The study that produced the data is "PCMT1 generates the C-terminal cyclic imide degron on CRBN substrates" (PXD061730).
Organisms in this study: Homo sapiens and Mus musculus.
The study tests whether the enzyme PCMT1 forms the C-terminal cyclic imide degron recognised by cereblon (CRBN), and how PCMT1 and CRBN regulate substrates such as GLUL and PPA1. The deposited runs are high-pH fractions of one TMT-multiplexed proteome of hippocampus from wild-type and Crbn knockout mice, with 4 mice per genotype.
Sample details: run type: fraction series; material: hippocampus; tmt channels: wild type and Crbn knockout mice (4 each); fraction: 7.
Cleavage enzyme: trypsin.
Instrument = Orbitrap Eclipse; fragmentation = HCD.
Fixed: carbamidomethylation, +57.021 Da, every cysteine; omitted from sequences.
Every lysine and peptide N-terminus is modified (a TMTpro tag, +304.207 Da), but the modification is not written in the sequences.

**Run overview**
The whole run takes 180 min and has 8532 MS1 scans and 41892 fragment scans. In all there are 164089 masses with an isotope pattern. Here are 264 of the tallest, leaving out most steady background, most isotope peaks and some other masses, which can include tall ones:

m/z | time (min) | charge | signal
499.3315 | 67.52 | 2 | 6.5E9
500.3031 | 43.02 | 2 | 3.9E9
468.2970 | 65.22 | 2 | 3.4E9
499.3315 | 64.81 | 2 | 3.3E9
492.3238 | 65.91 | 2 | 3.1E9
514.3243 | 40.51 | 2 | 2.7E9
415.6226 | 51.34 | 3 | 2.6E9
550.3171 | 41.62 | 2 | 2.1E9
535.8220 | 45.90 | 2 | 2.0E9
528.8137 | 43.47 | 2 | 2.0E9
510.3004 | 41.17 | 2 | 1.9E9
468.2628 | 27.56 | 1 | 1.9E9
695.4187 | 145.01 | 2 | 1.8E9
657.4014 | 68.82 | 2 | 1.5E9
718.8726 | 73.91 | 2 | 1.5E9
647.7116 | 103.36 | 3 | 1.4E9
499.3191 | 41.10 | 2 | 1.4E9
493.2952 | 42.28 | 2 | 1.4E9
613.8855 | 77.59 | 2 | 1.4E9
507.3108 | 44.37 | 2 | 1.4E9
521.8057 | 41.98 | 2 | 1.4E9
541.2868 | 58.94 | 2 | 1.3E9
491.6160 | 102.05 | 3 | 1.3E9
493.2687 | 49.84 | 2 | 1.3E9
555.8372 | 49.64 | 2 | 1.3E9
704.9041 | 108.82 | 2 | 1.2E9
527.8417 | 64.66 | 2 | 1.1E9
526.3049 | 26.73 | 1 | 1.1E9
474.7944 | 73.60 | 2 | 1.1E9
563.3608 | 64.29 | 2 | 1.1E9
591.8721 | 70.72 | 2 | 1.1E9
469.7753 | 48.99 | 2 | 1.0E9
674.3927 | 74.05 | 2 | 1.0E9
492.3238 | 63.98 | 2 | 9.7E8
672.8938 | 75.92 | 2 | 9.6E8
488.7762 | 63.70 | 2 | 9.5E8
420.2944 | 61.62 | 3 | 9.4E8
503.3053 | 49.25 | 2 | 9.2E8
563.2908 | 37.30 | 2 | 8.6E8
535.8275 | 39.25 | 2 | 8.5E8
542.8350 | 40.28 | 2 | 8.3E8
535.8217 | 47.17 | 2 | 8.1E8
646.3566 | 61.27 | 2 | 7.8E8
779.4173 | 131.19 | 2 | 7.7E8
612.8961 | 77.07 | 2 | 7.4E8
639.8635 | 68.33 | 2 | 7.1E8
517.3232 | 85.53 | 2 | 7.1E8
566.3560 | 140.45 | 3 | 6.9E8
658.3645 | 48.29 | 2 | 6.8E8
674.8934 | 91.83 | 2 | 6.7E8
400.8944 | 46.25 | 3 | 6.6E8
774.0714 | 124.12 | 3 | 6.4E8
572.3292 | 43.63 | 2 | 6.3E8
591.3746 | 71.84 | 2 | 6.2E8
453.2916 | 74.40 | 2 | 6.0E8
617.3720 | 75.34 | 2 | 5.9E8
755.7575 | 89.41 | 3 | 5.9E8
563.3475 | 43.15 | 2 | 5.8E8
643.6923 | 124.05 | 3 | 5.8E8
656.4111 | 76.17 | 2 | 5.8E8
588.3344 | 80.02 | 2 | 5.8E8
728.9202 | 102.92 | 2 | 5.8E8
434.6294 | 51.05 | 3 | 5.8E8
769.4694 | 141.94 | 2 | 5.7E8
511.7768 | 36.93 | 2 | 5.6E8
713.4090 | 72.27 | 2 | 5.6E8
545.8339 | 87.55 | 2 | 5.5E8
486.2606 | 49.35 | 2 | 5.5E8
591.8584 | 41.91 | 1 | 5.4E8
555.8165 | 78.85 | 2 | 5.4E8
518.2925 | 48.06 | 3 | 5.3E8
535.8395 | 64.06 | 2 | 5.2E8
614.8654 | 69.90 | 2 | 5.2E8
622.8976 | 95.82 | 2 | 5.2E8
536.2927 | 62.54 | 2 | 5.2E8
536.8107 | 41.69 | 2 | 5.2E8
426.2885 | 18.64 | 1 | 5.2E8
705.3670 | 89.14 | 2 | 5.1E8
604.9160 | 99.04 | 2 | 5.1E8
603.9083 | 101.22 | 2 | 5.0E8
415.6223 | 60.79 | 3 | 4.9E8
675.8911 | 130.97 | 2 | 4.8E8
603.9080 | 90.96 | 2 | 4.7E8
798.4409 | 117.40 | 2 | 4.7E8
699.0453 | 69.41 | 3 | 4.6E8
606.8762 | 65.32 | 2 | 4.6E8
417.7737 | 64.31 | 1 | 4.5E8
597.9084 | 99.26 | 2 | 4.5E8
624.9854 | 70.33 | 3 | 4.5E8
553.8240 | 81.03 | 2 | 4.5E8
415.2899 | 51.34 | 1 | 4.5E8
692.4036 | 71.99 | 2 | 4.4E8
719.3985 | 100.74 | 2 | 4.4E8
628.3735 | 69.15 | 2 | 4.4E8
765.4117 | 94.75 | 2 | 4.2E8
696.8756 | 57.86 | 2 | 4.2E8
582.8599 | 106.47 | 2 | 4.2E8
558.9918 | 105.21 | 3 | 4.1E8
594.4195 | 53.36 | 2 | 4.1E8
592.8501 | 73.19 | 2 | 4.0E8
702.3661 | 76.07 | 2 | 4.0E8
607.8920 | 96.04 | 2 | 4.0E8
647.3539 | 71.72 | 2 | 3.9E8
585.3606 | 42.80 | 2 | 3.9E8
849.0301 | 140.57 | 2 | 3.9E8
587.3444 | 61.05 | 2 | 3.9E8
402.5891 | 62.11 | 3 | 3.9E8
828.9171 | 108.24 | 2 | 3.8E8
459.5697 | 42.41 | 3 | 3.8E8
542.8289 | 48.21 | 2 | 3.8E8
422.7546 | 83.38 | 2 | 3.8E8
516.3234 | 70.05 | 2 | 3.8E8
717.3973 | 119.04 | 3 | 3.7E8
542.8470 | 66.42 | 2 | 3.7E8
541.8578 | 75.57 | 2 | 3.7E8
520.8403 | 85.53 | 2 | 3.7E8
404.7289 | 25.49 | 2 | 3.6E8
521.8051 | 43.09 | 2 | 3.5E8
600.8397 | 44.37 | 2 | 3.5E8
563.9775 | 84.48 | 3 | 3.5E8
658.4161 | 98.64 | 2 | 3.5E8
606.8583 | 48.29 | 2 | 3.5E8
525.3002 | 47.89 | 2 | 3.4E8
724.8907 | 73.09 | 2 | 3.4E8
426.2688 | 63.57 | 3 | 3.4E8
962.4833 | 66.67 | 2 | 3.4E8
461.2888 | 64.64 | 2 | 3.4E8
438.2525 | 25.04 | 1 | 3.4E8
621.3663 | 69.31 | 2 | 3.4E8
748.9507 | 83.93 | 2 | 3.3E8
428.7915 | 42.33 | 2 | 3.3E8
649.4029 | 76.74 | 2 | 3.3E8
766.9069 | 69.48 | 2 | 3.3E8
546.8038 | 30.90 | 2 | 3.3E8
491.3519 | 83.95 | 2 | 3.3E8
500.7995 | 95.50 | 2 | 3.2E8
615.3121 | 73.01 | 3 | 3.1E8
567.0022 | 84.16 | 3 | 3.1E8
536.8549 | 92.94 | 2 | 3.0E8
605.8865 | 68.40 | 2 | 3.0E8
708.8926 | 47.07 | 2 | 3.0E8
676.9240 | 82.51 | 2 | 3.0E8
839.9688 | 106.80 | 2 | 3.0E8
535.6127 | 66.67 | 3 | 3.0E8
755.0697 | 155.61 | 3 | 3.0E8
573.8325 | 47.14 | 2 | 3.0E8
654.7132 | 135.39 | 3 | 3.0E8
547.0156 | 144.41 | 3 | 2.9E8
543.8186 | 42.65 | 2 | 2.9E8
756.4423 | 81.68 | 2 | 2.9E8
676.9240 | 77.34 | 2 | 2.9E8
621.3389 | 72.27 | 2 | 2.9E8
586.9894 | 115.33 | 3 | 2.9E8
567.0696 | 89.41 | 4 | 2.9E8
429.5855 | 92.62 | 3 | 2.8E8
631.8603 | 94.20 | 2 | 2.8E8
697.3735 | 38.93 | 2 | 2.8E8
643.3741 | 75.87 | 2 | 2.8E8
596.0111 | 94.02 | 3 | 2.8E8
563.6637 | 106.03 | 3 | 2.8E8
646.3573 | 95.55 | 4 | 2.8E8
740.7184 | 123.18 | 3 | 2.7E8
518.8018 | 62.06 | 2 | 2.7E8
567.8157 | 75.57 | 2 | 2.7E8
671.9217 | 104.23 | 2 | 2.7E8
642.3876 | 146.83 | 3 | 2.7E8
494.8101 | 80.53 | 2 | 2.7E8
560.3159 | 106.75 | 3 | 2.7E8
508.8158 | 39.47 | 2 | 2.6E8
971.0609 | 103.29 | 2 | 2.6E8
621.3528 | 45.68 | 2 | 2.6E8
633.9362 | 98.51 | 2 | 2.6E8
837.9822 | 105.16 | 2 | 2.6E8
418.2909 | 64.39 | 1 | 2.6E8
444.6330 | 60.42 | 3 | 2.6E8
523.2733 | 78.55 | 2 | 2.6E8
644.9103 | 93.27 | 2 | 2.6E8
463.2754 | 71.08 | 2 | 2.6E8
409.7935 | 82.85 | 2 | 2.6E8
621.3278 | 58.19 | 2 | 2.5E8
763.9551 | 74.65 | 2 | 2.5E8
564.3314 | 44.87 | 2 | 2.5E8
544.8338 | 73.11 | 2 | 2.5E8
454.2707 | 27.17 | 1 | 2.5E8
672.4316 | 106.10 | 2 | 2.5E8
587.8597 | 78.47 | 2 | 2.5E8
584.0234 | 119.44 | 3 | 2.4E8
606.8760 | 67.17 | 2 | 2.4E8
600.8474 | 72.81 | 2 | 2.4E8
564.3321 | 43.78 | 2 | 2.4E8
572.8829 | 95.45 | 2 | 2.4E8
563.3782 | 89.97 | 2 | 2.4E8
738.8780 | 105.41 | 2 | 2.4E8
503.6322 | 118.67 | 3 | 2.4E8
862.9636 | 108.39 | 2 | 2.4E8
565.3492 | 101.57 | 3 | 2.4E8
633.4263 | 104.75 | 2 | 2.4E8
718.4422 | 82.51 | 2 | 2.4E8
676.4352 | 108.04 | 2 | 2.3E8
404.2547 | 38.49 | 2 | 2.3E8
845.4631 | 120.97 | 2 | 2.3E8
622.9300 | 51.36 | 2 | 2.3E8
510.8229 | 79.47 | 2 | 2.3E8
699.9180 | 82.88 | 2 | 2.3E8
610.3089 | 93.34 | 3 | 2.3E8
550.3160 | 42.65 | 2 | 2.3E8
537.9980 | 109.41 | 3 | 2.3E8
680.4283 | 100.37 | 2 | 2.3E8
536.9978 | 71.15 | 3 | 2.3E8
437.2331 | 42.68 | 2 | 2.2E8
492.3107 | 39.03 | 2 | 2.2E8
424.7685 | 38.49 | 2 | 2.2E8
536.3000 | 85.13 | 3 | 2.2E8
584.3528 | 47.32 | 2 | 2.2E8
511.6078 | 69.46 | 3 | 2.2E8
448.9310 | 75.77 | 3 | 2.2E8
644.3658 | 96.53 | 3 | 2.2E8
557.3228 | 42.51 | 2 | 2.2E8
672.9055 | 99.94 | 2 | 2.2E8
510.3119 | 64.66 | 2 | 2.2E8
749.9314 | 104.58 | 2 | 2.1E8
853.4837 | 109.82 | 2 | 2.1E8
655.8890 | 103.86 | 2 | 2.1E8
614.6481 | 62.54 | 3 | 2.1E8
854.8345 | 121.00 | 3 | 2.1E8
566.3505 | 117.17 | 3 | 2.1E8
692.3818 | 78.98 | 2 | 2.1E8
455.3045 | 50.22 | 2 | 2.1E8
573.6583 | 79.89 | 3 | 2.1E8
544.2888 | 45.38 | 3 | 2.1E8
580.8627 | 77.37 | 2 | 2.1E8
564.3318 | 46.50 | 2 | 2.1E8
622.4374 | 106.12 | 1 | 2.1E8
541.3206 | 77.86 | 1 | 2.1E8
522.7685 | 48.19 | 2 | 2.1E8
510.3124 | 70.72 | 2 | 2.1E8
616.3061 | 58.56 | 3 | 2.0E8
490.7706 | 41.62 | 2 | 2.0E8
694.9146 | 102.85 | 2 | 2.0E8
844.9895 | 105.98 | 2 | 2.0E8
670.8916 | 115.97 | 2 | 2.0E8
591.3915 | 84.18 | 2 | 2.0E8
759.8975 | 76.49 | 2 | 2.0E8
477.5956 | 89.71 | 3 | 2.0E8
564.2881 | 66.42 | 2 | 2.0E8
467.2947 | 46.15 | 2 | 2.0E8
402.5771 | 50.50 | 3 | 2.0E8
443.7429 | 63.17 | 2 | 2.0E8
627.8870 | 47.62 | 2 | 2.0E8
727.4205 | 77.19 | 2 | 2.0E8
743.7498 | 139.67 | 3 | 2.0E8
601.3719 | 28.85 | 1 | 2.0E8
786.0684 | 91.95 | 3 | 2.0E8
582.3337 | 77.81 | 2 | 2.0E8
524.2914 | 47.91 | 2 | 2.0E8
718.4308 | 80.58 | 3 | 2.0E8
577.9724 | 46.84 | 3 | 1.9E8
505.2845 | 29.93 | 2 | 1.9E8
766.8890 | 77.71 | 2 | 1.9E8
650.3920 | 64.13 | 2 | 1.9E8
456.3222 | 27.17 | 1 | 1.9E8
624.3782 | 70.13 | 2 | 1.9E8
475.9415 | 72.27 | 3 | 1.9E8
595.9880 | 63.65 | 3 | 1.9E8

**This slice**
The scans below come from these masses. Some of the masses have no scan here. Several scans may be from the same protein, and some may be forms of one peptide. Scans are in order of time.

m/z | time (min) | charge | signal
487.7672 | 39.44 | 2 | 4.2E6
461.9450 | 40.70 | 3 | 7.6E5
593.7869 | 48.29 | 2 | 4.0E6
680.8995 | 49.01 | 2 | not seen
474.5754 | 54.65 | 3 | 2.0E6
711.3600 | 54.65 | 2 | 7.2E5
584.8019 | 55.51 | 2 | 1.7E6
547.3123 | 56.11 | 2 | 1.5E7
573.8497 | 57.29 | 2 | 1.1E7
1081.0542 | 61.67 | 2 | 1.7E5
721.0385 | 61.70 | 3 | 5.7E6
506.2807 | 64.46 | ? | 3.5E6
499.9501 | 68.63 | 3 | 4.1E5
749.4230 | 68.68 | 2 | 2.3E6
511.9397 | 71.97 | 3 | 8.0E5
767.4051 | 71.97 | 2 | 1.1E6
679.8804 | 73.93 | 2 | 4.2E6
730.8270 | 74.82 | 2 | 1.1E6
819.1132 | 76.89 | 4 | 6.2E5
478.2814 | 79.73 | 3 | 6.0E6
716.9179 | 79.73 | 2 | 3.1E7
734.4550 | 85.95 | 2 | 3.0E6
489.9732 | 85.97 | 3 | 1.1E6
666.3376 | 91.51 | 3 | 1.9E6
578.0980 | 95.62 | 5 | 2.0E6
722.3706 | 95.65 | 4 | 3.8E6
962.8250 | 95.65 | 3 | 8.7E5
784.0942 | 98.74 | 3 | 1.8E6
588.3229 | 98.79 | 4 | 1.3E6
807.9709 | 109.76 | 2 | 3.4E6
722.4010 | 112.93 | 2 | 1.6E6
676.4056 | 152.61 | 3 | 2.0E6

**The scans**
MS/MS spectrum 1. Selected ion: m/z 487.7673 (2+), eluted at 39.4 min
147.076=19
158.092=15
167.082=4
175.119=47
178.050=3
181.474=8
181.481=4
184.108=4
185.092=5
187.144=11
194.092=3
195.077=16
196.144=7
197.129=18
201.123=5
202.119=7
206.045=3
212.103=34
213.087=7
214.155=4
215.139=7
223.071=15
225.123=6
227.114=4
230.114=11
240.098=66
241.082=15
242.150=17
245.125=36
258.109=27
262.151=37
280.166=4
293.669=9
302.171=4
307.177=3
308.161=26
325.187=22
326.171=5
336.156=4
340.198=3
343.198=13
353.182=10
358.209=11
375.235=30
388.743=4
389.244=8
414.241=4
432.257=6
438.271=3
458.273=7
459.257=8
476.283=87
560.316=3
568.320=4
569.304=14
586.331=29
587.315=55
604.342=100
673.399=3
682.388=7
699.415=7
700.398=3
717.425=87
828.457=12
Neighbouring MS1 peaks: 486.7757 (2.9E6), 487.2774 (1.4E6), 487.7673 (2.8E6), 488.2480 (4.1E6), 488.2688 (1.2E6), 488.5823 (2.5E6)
Peak labels: none made
ID: unknown

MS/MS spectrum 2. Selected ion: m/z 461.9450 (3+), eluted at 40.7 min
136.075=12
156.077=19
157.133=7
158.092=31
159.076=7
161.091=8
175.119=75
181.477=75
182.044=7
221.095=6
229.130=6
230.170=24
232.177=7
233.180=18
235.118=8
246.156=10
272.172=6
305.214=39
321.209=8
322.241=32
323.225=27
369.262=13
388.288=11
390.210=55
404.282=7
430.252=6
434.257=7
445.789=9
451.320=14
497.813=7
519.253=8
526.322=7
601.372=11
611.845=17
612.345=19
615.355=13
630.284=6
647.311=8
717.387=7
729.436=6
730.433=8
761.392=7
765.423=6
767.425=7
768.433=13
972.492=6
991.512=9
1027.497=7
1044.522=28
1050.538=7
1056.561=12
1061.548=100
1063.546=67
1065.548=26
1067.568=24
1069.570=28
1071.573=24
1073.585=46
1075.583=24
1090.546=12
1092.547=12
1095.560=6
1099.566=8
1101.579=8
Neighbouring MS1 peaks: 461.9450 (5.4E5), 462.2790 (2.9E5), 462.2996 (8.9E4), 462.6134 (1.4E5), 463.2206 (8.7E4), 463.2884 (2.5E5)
Peak labels: y1 +R (175.12) | y2 +A (246.16) | y4 +GS (390.21) | y5 +E (519.25) | y6 +Q (647.31) | b1 2+ +K (369.26) | b3 2+ +QE (497.81) | b4 2+ +G (526.32) | y1-NH3 (158.09) | y2-NH3 (229.13) | y6-NH3 (630.28) | tag ion (305.21)
ID: KQEGSAR, almost certain
Protein: 26S proteasome non-ATPase regulatory subunit 3 (Psmd3, P14685)

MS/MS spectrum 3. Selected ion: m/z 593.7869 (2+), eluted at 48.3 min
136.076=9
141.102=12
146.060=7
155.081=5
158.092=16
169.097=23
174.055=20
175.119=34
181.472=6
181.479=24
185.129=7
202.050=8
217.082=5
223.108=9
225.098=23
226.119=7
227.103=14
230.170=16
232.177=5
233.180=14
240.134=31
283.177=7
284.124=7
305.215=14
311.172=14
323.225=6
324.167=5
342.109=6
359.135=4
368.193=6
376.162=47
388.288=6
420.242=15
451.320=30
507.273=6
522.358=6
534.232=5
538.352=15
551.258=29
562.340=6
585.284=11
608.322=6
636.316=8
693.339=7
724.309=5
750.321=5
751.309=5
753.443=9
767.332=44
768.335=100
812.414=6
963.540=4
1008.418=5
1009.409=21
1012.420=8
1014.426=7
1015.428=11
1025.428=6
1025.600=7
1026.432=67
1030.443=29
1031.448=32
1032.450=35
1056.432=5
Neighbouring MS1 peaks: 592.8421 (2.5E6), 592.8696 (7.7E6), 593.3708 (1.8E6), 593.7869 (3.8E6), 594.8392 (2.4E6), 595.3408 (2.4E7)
Peak labels: y1 +R (175.12) | y4 +GTW[+31.9898] (551.26) | y6 +SE (767.33) | b1 +D (420.24) | b2 +S (507.27) | b3 +E (636.32) | b4 +G (693.34) | y1-NH3 (158.09) | y2-NH3 (376.16) | y4-NH3 (534.23) | a3 (608.32) | tag ion (305.22)
ID: DSEGTW[+31.9898]R, highly likely
Protein: Eukaryotic translation initiation factor 3 subunit A (Eif3a, P23116)

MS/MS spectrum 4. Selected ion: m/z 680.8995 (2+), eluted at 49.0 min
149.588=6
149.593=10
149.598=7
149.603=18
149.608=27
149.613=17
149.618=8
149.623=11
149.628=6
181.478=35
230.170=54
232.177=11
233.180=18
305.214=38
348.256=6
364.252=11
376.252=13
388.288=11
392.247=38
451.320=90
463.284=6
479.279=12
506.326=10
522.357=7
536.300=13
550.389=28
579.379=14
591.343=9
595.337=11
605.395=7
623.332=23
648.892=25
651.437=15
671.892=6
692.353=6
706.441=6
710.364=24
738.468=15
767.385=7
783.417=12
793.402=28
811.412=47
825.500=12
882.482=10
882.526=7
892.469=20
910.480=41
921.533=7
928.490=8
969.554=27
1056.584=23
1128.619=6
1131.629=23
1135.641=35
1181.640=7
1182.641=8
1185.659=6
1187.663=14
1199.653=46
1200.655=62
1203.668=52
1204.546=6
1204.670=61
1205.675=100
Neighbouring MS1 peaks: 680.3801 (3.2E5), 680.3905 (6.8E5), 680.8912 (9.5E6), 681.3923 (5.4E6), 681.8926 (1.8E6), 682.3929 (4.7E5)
Peak labels: y1 +K (451.32) | y2 +V (550.39) | y3 +T (651.44) | y4 +S (738.47) | y5 +S (825.50) | y6 +G (882.53) | y7 +S (969.55) | b1 +S (392.25) | b2 +S (479.28) | b3 +G (536.30) | b4 +S (623.33) | b5 +S (710.36) | b6 +T (811.41) | b7 +V (910.48) | b5-H2O (692.35) | b6-H2O (793.40) | b7-H2O (892.47) | a1 (364.25) | a4 (595.34) | a6 (783.42) | a7 (882.48) | p-H2O 2+ (671.89) | tag ion (305.21)
ID: SSGSSTVK, almost certain
Protein: Keratin, type II cytoskeletal 1 (Krt1, P04104) (or a close relative), a common contaminant

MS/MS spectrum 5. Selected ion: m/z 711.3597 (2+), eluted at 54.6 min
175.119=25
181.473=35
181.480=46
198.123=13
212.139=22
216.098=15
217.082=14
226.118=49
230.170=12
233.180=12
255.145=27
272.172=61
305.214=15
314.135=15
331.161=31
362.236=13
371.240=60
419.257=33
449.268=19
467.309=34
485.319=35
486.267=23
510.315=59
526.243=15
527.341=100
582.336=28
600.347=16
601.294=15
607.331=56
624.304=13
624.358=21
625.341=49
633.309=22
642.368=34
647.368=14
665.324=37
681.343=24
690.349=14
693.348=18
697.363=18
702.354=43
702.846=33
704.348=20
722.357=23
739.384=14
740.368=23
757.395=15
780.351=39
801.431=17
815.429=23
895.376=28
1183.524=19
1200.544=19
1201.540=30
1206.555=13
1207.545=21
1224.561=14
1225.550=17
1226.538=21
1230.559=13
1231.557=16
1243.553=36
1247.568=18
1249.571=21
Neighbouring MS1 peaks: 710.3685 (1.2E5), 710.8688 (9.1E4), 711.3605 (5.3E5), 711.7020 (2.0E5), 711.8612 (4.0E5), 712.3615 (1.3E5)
Peak labels: y1 +R (175.12) | y2 +P (272.17) | y3 +V (371.24) | y4 +R (527.34) | y5 +D (642.37) | y6 +D (757.40) | b1 +N (419.26) | b3 +MD (665.32) | b4 +D (780.35) | b5 +D (895.38) | b6 2+ +R (526.24) | b8 2+ +VP (624.30) | y2-NH3 (255.15) | y4-NH3 (510.32) | y5-H2O (624.36) | y5-NH3 (625.34) | y6-H2O (739.38) | y6-NH3 (740.37) | p-H2O 2+ (702.35) | p-NH3 2+ (702.85) | tag ion (305.21)
ID: NMDDDRVPR, almost certain
Protein: Eukaryotic translation initiation factor 3 subunit A (Eif3a, P23116)

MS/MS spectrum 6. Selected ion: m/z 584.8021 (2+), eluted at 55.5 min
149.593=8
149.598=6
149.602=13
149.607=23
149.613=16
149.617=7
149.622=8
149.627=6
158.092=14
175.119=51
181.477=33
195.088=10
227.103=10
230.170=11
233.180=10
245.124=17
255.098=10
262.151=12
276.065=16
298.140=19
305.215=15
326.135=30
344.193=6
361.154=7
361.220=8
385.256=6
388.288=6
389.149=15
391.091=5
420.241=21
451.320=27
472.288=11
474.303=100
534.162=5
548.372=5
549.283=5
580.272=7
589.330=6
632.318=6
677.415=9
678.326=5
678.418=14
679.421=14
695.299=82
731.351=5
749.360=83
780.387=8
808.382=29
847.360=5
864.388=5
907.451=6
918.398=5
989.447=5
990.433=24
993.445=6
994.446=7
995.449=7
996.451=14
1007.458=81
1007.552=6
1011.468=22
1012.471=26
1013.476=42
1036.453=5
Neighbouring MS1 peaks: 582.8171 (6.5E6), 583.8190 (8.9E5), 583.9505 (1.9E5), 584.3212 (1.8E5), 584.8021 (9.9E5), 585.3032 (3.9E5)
Peak labels: y1 +R (175.12) | y2 +S (262.15) | y3 +V (361.22) | y4 +I (474.30) | y5 +D (589.33) | y6 +C (749.36) | b1 +D (420.24) | b2 +C (580.27) | b3 +D (695.30) | b4 +I (808.38) | b5 +V (907.45) | y1-NH3 (158.09) | y2-NH3 (245.12) | y3-NH3 (344.19) | y6-H2O (731.35) | a4 (780.39) | int(CD) (276.07) | int(CDI) (389.15) | tag ion (305.22)
ID: DCDIVSR, almost certain
Protein: CLIP-associating protein 1 (Clasp1, Q80TV8)

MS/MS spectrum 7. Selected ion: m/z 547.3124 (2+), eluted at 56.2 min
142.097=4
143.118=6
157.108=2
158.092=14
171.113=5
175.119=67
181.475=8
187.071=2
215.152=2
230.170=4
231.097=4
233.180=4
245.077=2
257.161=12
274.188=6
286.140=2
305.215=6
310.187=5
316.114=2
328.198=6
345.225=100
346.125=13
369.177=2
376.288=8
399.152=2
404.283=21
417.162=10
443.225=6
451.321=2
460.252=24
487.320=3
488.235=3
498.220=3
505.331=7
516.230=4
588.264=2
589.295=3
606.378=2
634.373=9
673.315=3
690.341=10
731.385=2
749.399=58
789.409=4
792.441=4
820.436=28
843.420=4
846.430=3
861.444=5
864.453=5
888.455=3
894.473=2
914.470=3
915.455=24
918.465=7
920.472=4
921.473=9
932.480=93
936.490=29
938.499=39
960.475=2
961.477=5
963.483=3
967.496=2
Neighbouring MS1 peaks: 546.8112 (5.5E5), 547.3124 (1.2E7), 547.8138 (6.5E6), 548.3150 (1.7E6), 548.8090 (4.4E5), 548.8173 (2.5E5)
Peak labels: y1 +R (175.12) | y2 +V (274.19) | y3 +A (345.23) | y4 +D (460.25) | y5 +E (589.30) | y6 +T (690.34) | b1 +V (404.28) | b2 +T (505.33) | b3 +E (634.37) | b4 +D (749.40) | b5 +A (820.44) | y1-H2O (157.11) | y1-NH3 (158.09) | y2-NH3 (257.16) | y3-NH3 (328.20) | y4-NH3 (443.23) | y6-NH3 (673.32) | b2-H2O (487.32) | b4-H2O (731.39) | a1 (376.29) | a3 (606.38) | a5 (792.44) | int(AV-CO) (143.12) | int(AV) (171.11) | int(DA) (187.07) | int(TE) (231.10) | int(ED) (245.08) | int(DAV) (286.14) | int(EDA) (316.11) | int(TED) (346.13) | int(TEDA) (417.16) | tag ion (305.22)
ID: VTEDAVR, almost certain
Protein: Hydroxyacylglutathione hydrolase-like protein (Haghl, Q9DB32) (or a close relative)

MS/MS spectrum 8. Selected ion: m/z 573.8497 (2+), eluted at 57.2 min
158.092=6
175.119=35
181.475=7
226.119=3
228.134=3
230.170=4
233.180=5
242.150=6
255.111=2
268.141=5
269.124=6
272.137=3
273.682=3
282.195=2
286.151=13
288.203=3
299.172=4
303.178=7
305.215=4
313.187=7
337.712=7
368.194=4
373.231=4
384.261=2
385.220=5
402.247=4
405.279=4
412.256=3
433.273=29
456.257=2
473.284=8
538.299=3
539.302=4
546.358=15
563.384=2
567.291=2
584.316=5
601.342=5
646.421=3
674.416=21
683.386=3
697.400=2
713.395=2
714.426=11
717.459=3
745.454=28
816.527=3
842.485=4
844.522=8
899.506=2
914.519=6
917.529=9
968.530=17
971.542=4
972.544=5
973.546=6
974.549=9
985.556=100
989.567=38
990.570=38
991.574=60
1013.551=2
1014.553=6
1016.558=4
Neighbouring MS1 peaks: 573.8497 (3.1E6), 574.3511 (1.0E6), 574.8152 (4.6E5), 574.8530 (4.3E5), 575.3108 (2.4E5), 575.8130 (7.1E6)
Peak labels: y1 +R (175.12) | y2 +Q (303.18) | y3 +V (402.25) | y4 +A (473.28) | y5 +Q (601.34) | y6 +L (714.43) | b1 +Q (433.27) | b2 +L (546.36) | b3 +Q (674.42) | b4 +A (745.45) | b5 +V (844.52) | y1-NH3 (158.09) | y2-NH3 (286.15) | y3-NH3 (385.22) | y4-NH3 (456.26) | y5-NH3 (584.32) | y6-NH3 (697.40) | a1 (405.28) | a3 (646.42) | a4 (717.46) | a5 (816.53) | int(QAV) (299.17) | int(LQA) (313.19) | int(LQAV) (412.26) | tag ion (305.22)
ID: QLQAVQR, almost certain
Protein: Isoform 2 of Serine/threonine-protein kinase TAO2 (Taok2, Q6ZQ29-2) (or a close relative)

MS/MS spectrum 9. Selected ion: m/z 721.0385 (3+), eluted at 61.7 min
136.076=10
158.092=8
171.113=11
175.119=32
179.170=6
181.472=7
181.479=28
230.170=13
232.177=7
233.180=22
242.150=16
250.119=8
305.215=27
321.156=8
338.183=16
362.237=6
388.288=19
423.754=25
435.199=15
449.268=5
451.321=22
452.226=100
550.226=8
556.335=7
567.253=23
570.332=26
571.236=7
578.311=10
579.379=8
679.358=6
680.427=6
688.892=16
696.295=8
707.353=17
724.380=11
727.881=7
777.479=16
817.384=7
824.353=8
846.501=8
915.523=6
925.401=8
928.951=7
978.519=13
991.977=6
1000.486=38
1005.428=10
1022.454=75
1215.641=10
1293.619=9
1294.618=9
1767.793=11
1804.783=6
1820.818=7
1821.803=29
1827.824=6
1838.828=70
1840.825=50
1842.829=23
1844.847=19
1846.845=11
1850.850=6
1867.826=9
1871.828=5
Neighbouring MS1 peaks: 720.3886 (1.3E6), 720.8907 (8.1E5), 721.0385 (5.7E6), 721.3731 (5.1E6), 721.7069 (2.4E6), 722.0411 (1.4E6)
Peak labels: y1 +R (175.12) | y2 +Y (338.18) | y3 +N (452.23) | y4 +N[+0.9840] (567.25) | y5 +E (696.30) | y6 +Q (824.35) | y7 +T (925.40) | y8 +P (1022.45) | y9 2+ +K (727.88) | b1 +G (362.24) | b2 +S (449.27) | b3 +E (578.31) | b4 +E (707.35) | b5 2+ +K (570.33) | y1-NH3 (158.09) | y2-NH3 (321.16) | y3-NH3 (435.20) | y4-NH3 (550.23) | y8-NH3 (1005.43) | a4 (679.36) | int(PTQEN[+0.9840]) (571.24) | immonium Y (136.08) | tag ion (305.22)
ID: GSEEKPTQEN[+0.9840]NYR, almost certain
Protein: Sodium-dependent phosphate transporter 2 (Slc20a2, Q80UP8)

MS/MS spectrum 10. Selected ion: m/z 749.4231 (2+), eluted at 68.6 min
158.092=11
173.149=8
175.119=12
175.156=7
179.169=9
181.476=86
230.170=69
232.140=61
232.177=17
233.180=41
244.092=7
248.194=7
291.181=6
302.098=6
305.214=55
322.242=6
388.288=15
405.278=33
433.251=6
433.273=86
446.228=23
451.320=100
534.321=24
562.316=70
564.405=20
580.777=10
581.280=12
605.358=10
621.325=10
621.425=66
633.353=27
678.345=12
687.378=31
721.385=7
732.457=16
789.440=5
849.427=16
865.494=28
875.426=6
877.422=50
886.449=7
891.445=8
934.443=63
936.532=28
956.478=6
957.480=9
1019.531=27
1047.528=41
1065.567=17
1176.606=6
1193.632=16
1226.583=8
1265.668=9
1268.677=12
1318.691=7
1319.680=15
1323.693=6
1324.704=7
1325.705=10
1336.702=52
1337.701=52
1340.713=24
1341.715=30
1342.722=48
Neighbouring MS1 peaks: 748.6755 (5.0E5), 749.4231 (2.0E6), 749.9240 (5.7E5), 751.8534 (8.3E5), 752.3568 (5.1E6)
Peak labels: y1 +K (451.32) | y2 +L (564.41) | y3 +G (621.43) | y5 +DE (865.49) | y5 2+ (433.25) | y6 +A (936.53) | y7 +E (1065.57) | b1 +Q (433.27) | b2 +E (562.32) | b3 +A (633.35) | b5 +DE (877.42) | b6 +G (934.44) | b7 +L (1047.53) | y4-H2O (732.46) | a1 (405.28) | a2 (534.32) | a3 (605.36) | a5 (849.43) | a7 (1019.53) | int(DEG) (302.10) | tag ion (305.21)
ID: QEADEGLK, almost certain
Protein: WD repeat-containing protein 7 (Wdr7, Q920I9)

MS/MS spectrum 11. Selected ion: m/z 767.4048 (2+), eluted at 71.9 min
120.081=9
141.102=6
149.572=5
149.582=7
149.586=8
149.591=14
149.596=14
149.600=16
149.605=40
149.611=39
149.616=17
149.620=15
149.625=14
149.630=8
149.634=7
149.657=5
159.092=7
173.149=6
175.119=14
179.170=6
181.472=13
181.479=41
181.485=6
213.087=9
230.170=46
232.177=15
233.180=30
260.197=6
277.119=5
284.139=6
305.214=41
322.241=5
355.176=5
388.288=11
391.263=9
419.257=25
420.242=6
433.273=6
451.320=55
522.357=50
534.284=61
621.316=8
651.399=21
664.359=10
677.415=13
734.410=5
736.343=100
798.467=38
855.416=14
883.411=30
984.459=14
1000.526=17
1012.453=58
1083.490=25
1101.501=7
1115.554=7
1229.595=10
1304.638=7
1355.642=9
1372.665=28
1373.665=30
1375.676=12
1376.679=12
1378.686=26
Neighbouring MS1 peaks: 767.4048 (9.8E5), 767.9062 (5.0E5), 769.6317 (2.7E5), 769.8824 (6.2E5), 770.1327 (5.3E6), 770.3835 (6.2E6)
Peak labels: y1 +K (451.32) | y2 +A (522.36) | y3 +E (651.40) | y4 +F (798.47) | y6 +SD (1000.53) | y7 +D (1115.55) | b1 +N (419.26) | b2 +D (534.28) | b3 +S (621.32) | b4 +D (736.34) | b5 +F (883.41) | b6 +E (1012.45) | b7 +A (1083.49) | a1 (391.26) | a5 (855.42) | a6 (984.46) | int(FE) (277.12) | immonium F (120.08) | tag ion (305.21)
ID: NDSDFEAK, almost certain
Protein: Ubiquitin-associated protein 2 (Ubap2, Q91VX2)

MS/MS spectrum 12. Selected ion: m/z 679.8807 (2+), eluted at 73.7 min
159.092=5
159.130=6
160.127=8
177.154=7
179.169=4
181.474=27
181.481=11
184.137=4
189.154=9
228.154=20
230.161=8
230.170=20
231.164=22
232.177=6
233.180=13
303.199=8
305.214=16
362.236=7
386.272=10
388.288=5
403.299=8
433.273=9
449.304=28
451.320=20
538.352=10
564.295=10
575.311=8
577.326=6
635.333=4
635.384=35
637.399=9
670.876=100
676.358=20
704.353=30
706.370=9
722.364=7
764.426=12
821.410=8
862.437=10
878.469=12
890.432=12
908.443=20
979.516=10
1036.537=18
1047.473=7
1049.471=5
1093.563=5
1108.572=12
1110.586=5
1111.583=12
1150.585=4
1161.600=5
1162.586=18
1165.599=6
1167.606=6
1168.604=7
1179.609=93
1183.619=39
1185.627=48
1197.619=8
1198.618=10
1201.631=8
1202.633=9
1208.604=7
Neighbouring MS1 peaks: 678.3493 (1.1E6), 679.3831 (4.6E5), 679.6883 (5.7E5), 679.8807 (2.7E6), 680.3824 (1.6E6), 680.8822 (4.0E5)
Peak labels: y1 +K (451.32) | y2 +W (637.40) | b1 +G (362.24) | b3 +SD (564.30) | b4 +A (635.33) | b5 +S (722.36) | b6 +W (908.44) | y6-H2O (979.52) | b5-H2O (704.35) | b6-H2O (890.43) | p-H2O 2+ (670.88) | immonium W (159.09) | tag ion (305.21)
ID: GSDASWK, highly likely
Protein: H/ACA ribonucleoprotein complex non-core subunit NAF1 (Naf1, Q3UMQ8)

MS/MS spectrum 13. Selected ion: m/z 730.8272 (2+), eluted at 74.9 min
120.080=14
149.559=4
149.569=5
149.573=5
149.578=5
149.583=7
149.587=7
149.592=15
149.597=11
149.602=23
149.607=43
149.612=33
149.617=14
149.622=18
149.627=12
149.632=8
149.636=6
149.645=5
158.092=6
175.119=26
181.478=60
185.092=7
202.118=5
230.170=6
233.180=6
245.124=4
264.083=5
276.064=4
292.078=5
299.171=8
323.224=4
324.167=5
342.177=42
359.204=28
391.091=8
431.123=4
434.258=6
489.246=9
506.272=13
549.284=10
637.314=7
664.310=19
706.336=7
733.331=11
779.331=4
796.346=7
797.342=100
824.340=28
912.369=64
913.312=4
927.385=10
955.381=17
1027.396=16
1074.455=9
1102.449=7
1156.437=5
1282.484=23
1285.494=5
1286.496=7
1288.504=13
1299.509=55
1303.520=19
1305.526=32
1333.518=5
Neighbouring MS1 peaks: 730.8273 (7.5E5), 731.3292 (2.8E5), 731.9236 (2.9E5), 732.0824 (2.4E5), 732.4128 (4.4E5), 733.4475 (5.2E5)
Peak labels: y1 +R (175.12) | y3 +PS (359.20) | y4 +F (506.27) | y5 +M (637.31) | y6 +C (797.34) | y7 +D (912.37) | y8 +D (1027.40) | b1 +E (434.26) | b2 +D (549.28) | b3 +D (664.31) | b4 +C (824.34) | b5 +M (955.38) | b6 +F (1102.45) | y1-NH3 (158.09) | y2-NH3 (245.12) | y3-NH3 (342.18) | y4-NH3 (489.25) | y6-H2O (779.33) | a4 (796.35) | a5 (927.39) | a6 (1074.46) | int(PS) (185.09) | int(CM-CO) (264.08) | int(DC) (276.06) | int(CM) (292.08) | int(DDC) (391.09) | immonium F (120.08)
ID: EDDCMFPSR, almost certain
Protein: Protein O-glucosyltransferase 1 (Poglut1, Q8BYB9)

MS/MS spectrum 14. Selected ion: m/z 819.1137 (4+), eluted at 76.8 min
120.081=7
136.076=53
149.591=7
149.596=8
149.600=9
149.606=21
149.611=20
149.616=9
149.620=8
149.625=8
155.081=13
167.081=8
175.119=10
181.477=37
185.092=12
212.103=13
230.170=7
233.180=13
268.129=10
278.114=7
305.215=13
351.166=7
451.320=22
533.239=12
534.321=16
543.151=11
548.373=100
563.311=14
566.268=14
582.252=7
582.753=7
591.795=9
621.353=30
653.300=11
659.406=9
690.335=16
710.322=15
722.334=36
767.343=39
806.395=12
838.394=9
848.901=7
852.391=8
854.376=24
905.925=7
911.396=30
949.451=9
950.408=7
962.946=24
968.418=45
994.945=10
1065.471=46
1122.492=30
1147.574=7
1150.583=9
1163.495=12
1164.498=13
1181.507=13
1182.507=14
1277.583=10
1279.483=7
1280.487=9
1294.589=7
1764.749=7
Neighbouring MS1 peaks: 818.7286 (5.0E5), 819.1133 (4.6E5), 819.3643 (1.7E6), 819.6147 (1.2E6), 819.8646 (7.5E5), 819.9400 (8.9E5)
Peak labels: y1 +R (175.12) | y6 (566.27) | y7 +S (653.30) | y8 +G (710.32) | y9 +G (767.34) | y10 +S (854.38) | y11 +G (911.40) | y12 +G (968.42) | y13 +P (1065.47) | y13 2+ (533.24) | y14 +G (1122.49) | b3 +SGN (563.31) | b9 2+ (591.80) | b12 2+ +M[+15.9949]GG (722.33) | b14 2+ +PY (852.39) | b18 2+ (994.95) | y12-H2O (950.41) | int(GP) (155.08) | int(GGP) (212.10) | int(NY) (278.11) | immonium F (120.08) | immonium Y (136.08) | tag ion (305.22)
ID: SGNFGGSRN[+0.9840]M[+15.9949]GGPYGGGNYGPGGSGGSGGYGGR, more likely than not
Protein: Heterogeneous nuclear ribonucleoproteins A2/B1 (Hnrnpa2b1, O88569), if the peptide is right

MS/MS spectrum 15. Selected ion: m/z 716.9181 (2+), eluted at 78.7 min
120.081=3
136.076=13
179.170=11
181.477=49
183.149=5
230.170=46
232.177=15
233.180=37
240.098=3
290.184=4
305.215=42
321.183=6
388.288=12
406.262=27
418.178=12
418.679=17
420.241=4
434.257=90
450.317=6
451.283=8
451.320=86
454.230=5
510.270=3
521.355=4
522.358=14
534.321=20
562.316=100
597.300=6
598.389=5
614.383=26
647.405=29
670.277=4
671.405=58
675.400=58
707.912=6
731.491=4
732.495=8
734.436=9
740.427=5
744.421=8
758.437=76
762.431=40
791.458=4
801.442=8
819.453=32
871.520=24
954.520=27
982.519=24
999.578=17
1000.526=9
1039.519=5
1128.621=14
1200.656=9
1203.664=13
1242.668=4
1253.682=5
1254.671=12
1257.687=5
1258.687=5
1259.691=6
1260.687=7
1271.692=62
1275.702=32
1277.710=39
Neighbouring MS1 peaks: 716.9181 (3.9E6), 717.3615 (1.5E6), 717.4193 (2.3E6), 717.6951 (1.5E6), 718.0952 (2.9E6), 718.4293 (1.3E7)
Peak labels: y1 +K (451.32) | y2 +Y (614.38) | y3 +G (671.41) | y4 +S (758.44) | y5 +L (871.52) | y6 +Q (999.58) | b1 +E (434.26) | b2 +Q (562.32) | b3 +L (675.40) | b4 +S (762.43) | b5 +G (819.45) | b6 +Y (982.52) | y4-H2O (740.43) | b4-H2O (744.42) | b5-H2O (801.44) | a1 (406.26) | a2 (534.32) | a3 (647.41) | a4 (734.44) | a5 (791.46) | a6 (954.52) | p-H2O 2+ (707.91) | immonium Y (136.08) | tag ion (305.22)
ID: EQLSGYK, almost certain
Protein: Isoform 2 of Serine/threonine-protein kinase TAO2 (Taok2, Q6ZQ29-2) (or a close relative)

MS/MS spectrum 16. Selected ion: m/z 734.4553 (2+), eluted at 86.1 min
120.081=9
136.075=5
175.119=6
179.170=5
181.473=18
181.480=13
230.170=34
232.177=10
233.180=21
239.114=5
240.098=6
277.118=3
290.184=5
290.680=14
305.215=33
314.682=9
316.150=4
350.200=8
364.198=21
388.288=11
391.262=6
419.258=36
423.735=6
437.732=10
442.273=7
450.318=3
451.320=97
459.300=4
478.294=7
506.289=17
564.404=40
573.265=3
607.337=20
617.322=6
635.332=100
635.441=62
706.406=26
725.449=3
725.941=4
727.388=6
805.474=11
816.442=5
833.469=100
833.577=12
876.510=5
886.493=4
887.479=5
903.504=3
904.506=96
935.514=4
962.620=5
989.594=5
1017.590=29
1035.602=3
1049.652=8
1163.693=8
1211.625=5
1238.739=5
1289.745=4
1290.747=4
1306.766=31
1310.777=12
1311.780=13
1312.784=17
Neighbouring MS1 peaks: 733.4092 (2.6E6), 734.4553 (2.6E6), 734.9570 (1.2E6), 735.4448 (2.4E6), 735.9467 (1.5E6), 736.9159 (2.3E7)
Peak labels: y1 +K (451.32) | y2 +I (564.40) | y3 +A (635.44) | y5 +VV (833.58) | y6 +E (962.62) | y7 +S (1049.65) | b1 +N (419.26) | b2 +S (506.29) | b3 +E (635.33) | b5 +VV (833.47) | b6 +A (904.51) | b7 +I (1017.59) | b3-H2O (617.32) | b5-NH3 (816.44) | b6-H2O (886.49) | b6-NH3 (887.48) | a1 (391.26) | a2 (478.29) | a3 (607.34) | a5 (805.47) | a6 (876.51) | a7 (989.59) | p-H2O 2+ (725.45) | p-NH3 2+ (725.94) | int(SEV) (316.15) | tag ion (305.22)
ID: NSEVVAIK, almost certain
Protein: Isoform 2 of Serine/threonine-protein kinase TAO2 (Taok2, Q6ZQ29-2) (or a close relative)

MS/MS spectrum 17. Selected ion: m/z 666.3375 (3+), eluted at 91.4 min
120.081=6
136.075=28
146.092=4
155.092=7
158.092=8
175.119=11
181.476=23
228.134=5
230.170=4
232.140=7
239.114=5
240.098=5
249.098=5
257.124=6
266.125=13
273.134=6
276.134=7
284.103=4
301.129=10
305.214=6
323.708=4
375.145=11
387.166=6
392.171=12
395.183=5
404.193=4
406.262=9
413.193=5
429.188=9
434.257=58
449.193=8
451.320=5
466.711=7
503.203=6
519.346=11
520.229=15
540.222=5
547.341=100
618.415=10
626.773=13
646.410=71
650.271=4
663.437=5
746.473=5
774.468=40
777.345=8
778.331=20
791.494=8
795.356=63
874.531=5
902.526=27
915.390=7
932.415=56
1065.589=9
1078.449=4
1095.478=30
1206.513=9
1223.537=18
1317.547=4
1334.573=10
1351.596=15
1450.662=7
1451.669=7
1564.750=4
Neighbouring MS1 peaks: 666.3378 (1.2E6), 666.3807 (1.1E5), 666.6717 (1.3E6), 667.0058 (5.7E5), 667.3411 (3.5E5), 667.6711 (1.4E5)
Peak labels: y1 +R (175.12) | y2 +G (232.14) | y3 +C (392.17) | y4 +Q (520.23) | y6 +QF (795.36) | y7 +H (932.42) | y7 2+ (466.71) | y8 +Y (1095.48) | y9 +Q (1223.54) | y10 +Q (1351.60) | y11 +V (1450.66) | b1 +E (434.26) | b2 +L (547.34) | b3 +V (646.41) | b4 +Q (774.47) | b5 +Q (902.53) | b6 +Y (1065.59) | y1-NH3 (158.09) | y3-NH3 (375.15) | y4-NH3 (503.20) | y5-NH3 (650.27) | y6-NH3 (778.33) | y7-NH3 (915.39) | y8-NH3 (1078.45) | y9-NH3 (1206.51) | y10-NH3 (1334.57) | a1 (406.26) | a2 (519.35) | a3 (618.42) | a4 (746.47) | a5 (874.53) | int(VQ) (228.13) | int(QQ) (257.12) | int(HQ) (266.13) | int(YH-CO) (273.13) | int(QF) (276.13) | int(YH) (301.13) | int(QFQ) (404.19) | int(HQF) (413.19) | int(QYH) (429.19) | immonium F (120.08) | immonium Y (136.08) | tag ion (305.21) | y11 isotope (1451.67)
ID: ELVQQYHQFQCGR, almost certain
Protein: BRISC and BRCA1-A complex member 2 (Babam2, Q8K3W0)

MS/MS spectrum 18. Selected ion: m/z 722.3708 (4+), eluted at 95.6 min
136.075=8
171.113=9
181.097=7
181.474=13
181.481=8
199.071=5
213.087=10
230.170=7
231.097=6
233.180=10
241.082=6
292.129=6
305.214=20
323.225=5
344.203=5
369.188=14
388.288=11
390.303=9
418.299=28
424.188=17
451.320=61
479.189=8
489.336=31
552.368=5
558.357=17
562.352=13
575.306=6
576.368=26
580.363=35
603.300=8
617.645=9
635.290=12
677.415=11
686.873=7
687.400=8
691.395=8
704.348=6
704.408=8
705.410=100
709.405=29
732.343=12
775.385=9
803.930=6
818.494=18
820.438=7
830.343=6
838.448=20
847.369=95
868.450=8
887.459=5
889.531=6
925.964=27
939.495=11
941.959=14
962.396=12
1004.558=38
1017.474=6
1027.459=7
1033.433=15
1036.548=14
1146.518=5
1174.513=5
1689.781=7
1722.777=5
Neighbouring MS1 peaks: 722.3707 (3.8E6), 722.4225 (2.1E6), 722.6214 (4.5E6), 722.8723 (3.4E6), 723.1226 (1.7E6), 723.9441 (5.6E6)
Peak labels: y1 +K (451.32) | y2 +E (580.36) | y3 +E (709.41) | y4 +E (838.45) | y5 +T (939.50) | y6 +P (1036.55) | y13 2+ (941.96) | b1 +L (418.30) | b2 +A (489.34) | b3 +S (576.37) | b4 +E (705.41) | b5 +L (818.49) | b6 +A (889.53) | b7 +D (1004.56) | b10 2+ +PDR (686.87) | b12 2+ +PH (803.93) | b13 2+ +E (868.45) | b14 2+ +D (925.96) | b14 3+ (617.65) | y2-H2O (562.35) | y3-H2O (691.40) | y4-H2O (820.44) | b3-H2O (558.36) | b4-H2O (687.40) | a1 (390.30) | a4 (677.42) | int(DP) (213.09) | int(TE) (231.10) | int(PDR) (369.19) | int(PHED) (479.19) | int(PDRPH) (603.30) | int(PDRPHE) (732.34) | tag ion (305.21)
ID: LASELADPDRPHEDPTEEEK, almost certain
Protein: Sodium-dependent phosphate transporter 2 (Slc20a2, Q80UP8)

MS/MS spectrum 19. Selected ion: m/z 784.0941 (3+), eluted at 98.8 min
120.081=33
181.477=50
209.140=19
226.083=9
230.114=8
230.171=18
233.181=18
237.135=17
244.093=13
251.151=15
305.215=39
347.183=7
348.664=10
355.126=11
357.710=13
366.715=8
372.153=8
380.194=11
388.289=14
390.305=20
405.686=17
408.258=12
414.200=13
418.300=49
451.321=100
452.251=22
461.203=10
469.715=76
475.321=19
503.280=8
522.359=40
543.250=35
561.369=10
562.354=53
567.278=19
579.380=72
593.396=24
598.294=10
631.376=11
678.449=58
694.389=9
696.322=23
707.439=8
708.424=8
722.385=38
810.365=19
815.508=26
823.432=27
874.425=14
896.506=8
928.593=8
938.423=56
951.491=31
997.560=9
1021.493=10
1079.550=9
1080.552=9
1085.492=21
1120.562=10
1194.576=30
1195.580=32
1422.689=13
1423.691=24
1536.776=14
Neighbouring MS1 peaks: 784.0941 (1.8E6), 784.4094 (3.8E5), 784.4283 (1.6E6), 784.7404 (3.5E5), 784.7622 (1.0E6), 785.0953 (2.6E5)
Peak labels: y1 +K (451.32) | y2 +Q (579.38) | y3 +V (678.45) | y4 +H (815.51) | y4 2+ (408.26) | y5 +L (928.59) | b1 +I (418.30) | b2 +G (475.32) | b3 +S (562.35) | b4 +C (722.39) | b5 +T (823.43) | b6 +Q (951.49) | b7 +Q (1079.55) | b8 +D (1194.58) | b10 +VE (1422.69) | y2-H2O (561.37) | a1 (390.31) | a4 (694.39) | int(QQD) (372.15) | int(ELH) (380.19) | tag ion (305.22) | b7 isotope (1080.55) | b8 isotope (1195.58)
ID: IGSCTQQDVELHVQK, almost certain
Protein: Aspartate--tRNA ligase, cytoplasmic (Dars1, Q922B2)

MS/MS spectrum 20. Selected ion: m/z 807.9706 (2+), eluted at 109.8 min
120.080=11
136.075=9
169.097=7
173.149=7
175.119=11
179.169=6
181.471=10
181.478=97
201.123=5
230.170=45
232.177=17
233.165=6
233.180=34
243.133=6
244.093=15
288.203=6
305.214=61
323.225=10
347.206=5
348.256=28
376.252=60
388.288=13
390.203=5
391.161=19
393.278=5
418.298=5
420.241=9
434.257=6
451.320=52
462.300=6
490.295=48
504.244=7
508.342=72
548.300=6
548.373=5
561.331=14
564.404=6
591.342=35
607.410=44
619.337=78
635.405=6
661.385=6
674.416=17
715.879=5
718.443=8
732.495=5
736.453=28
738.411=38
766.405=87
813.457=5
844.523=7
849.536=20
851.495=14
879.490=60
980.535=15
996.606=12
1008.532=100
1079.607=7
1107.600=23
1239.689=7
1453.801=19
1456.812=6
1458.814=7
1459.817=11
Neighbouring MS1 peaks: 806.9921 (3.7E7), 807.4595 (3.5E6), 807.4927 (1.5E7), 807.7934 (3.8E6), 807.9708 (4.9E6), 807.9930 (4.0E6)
Peak labels: y1 +K (451.32) | y2 +G (508.34) | y3 +V (607.41) | y4 +E (736.45) | y5 +L (849.54) | y6 +F (996.61) | y8 +NE (1239.69) | b1 +A (376.25) | b2 +N (490.30) | b3 +E (619.34) | b4 +F (766.41) | b5 +L (879.49) | b6 +E (1008.53) | b7 +V (1107.60) | y4-H2O (718.44) | a1 (348.26) | a2 (462.30) | a3 (591.34) | a4 (738.41) | a5 (851.50) | a6 (980.54) | a7 (1079.61) | int(LE) (243.13) | int(NE) (244.09) | int(EFL) (390.20) | int(NEF) (391.16) | int(NEFL) (504.24) | immonium F (120.08) | tag ion (305.21)
ID: ANEFLEVGK, almost certain
Protein: Eukaryotic translation initiation factor 3 subunit A (Eif3a, P23116)

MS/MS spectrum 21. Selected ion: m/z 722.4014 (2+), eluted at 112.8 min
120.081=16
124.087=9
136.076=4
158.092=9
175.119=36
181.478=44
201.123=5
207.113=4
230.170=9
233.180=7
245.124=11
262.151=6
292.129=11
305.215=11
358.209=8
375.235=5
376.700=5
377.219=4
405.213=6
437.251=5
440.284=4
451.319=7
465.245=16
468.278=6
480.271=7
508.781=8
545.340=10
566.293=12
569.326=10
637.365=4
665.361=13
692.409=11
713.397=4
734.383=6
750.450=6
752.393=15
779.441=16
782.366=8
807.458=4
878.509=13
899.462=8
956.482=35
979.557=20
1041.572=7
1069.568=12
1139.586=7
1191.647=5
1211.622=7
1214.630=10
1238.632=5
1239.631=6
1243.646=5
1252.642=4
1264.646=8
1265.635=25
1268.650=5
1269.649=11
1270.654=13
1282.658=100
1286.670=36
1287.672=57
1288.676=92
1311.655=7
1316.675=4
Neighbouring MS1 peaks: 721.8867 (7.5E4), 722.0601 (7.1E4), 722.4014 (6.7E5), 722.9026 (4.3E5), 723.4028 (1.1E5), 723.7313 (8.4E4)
Peak labels: y1 +R (175.12) | y2 +S (262.15) | y3 +L (375.24) | y5 +GL (545.34) | y6 +F (692.41) | y7 +S (779.44) | y8 +V (878.51) | y9 +T (979.56) | b1 +C (465.25) | b2 +T (566.29) | b3 +V (665.36) | b4 +S (752.39) | b5 +F (899.46) | b6 +G (956.48) | b7 +L (1069.57) | y1-NH3 (158.09) | y2-NH3 (245.12) | y3-NH3 (358.21) | b4-H2O (734.38) | a1 (437.25) | a3 (637.37) | a7 (1041.57) | p-H2O 2+ (713.40) | int(SFG) (292.13) | int(SFGL) (405.21) | immonium F (120.08) | tag ion (305.22)
ID: CTVSFGLLSR, almost certain
Protein: WD repeat-containing protein 7 (Wdr7, Q920I9)

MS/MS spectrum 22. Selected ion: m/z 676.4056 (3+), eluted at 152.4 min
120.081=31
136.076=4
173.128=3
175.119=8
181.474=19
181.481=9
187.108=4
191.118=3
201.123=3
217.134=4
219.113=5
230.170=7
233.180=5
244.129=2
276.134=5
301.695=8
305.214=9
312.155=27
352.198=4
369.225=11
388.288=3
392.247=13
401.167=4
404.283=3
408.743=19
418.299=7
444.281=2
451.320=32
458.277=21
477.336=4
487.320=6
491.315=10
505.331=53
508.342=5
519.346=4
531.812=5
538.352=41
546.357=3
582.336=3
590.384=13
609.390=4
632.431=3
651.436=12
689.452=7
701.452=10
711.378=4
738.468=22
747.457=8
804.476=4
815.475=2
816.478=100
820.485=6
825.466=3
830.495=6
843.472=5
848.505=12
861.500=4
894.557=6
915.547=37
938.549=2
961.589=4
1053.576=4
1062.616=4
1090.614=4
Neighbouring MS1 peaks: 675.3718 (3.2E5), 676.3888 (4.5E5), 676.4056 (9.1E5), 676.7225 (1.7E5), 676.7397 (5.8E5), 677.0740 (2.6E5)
Peak labels: y1 +K (451.32) | y2 +S (538.35) | y3 +L (651.44) | y4 +S (738.47) | y6 +GV (894.56) | b1 +S (392.25) | b2 +L (505.33) | b4 +PV (701.45) | b5 +D (816.48) | b6 +V (915.55) | b7 +F (1062.62) | b2-H2O (487.32) | a2 (477.34) | int(SL-CO) (173.13) | int(VS) (187.11) | int(FA-CO) (191.12) | int(SL) (201.12) | int(FA) (219.11) | int(GVS) (244.13) | int(FAG) (276.13) | int(PVD) (312.16) | immonium F (120.08) | tag ion (305.21)
ID: SLPVDVFAGVSLSK, almost certain
Protein: SLIT and NTRK-like protein 1 (Slitrk1, Q810C1)

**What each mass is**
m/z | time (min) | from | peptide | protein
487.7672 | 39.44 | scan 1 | unknown | -
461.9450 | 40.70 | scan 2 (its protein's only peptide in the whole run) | KQEGSAR | Psmd3 (rests on one peptide)
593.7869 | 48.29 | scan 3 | DSEGTW[+31.9898]R | Eif3a
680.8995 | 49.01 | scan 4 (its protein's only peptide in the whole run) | SSGSSTVK | Krt1 (or a close relative), a contaminant (rests on one peptide)
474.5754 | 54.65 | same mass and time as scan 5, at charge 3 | NMDDDRVPR | Eif3a
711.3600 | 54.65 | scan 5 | NMDDDRVPR | Eif3a
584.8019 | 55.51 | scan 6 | DCDIVSR | Clasp1
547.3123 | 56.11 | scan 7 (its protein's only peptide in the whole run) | VTEDAVR | Haghl (or a close relative) (rests on one peptide)
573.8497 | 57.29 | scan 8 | QLQAVQR | Taok2 (or a close relative)
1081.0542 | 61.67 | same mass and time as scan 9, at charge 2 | GSEEKPTQEN[+0.9840]NYR | Slc20a2
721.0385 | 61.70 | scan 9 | GSEEKPTQEN[+0.9840]NYR | Slc20a2
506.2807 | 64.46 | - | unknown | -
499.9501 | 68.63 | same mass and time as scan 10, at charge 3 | QEADEGLK | Wdr7
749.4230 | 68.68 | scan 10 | QEADEGLK | Wdr7
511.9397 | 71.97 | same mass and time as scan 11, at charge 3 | NDSDFEAK | Ubap2
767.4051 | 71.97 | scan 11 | NDSDFEAK | Ubap2
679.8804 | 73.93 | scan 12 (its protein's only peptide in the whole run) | GSDASWK | Naf1 (rests on one peptide)
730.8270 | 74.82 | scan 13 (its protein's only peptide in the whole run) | EDDCMFPSR | Poglut1 (rests on one peptide)
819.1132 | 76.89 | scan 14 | SGNFGGSRN[+0.9840]M[+15.9949]GGPYGGGNYGPGGSGGSGGYGGR (uncertain) | Hnrnpa2b1, if the peptide is right
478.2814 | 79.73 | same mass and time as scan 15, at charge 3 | EQLSGYK | Taok2 (or a close relative)
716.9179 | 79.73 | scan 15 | EQLSGYK | Taok2 (or a close relative)
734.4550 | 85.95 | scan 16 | NSEVVAIK | Taok2 (or a close relative)
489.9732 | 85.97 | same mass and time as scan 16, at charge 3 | NSEVVAIK | Taok2 (or a close relative)
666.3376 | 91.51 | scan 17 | ELVQQYHQFQCGR | Babam2
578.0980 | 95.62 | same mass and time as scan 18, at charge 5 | LASELADPDRPHEDPTEEEK | Slc20a2
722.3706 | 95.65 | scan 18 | LASELADPDRPHEDPTEEEK | Slc20a2
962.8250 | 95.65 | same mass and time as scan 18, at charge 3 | LASELADPDRPHEDPTEEEK | Slc20a2
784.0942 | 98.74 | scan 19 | IGSCTQQDVELHVQK | Dars1
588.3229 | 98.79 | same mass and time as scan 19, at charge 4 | IGSCTQQDVELHVQK | Dars1
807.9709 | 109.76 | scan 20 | ANEFLEVGK | Eif3a
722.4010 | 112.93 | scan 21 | CTVSFGLLSR | Wdr7
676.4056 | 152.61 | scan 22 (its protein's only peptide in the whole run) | SLPVDVFAGVSLSK | Slitrk1 (rests on one peptide)

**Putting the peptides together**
- Scans 3, 5 and 20: 3 peptides of Eukaryotic translation initiation factor 3 subunit A (Eif3a, P23116). These scans cover residues 15-23, 894-900 and 1112-1120 of its 1344 residues.
- Scans 8, 15 and 16: 3 peptides of Isoform 2 of Serine/threonine-protein kinase TAO2 (Taok2, Q6ZQ29-2). These scans cover residues 50-57, 497-503 and 701-707 of its 1055 residues. Each could also come from a close relative.
- Scans 9 and 18: 2 peptides of Sodium-dependent phosphate transporter 2 (Slc20a2, Q80UP8). These scans cover residues 366-378 and 457-476 of its 656 residues.
- Scans 10 and 21: 2 peptides of WD repeat-containing protein 7 (Wdr7, Q920I9). These scans cover residues 365-372 and 831-840 of its 1489 residues.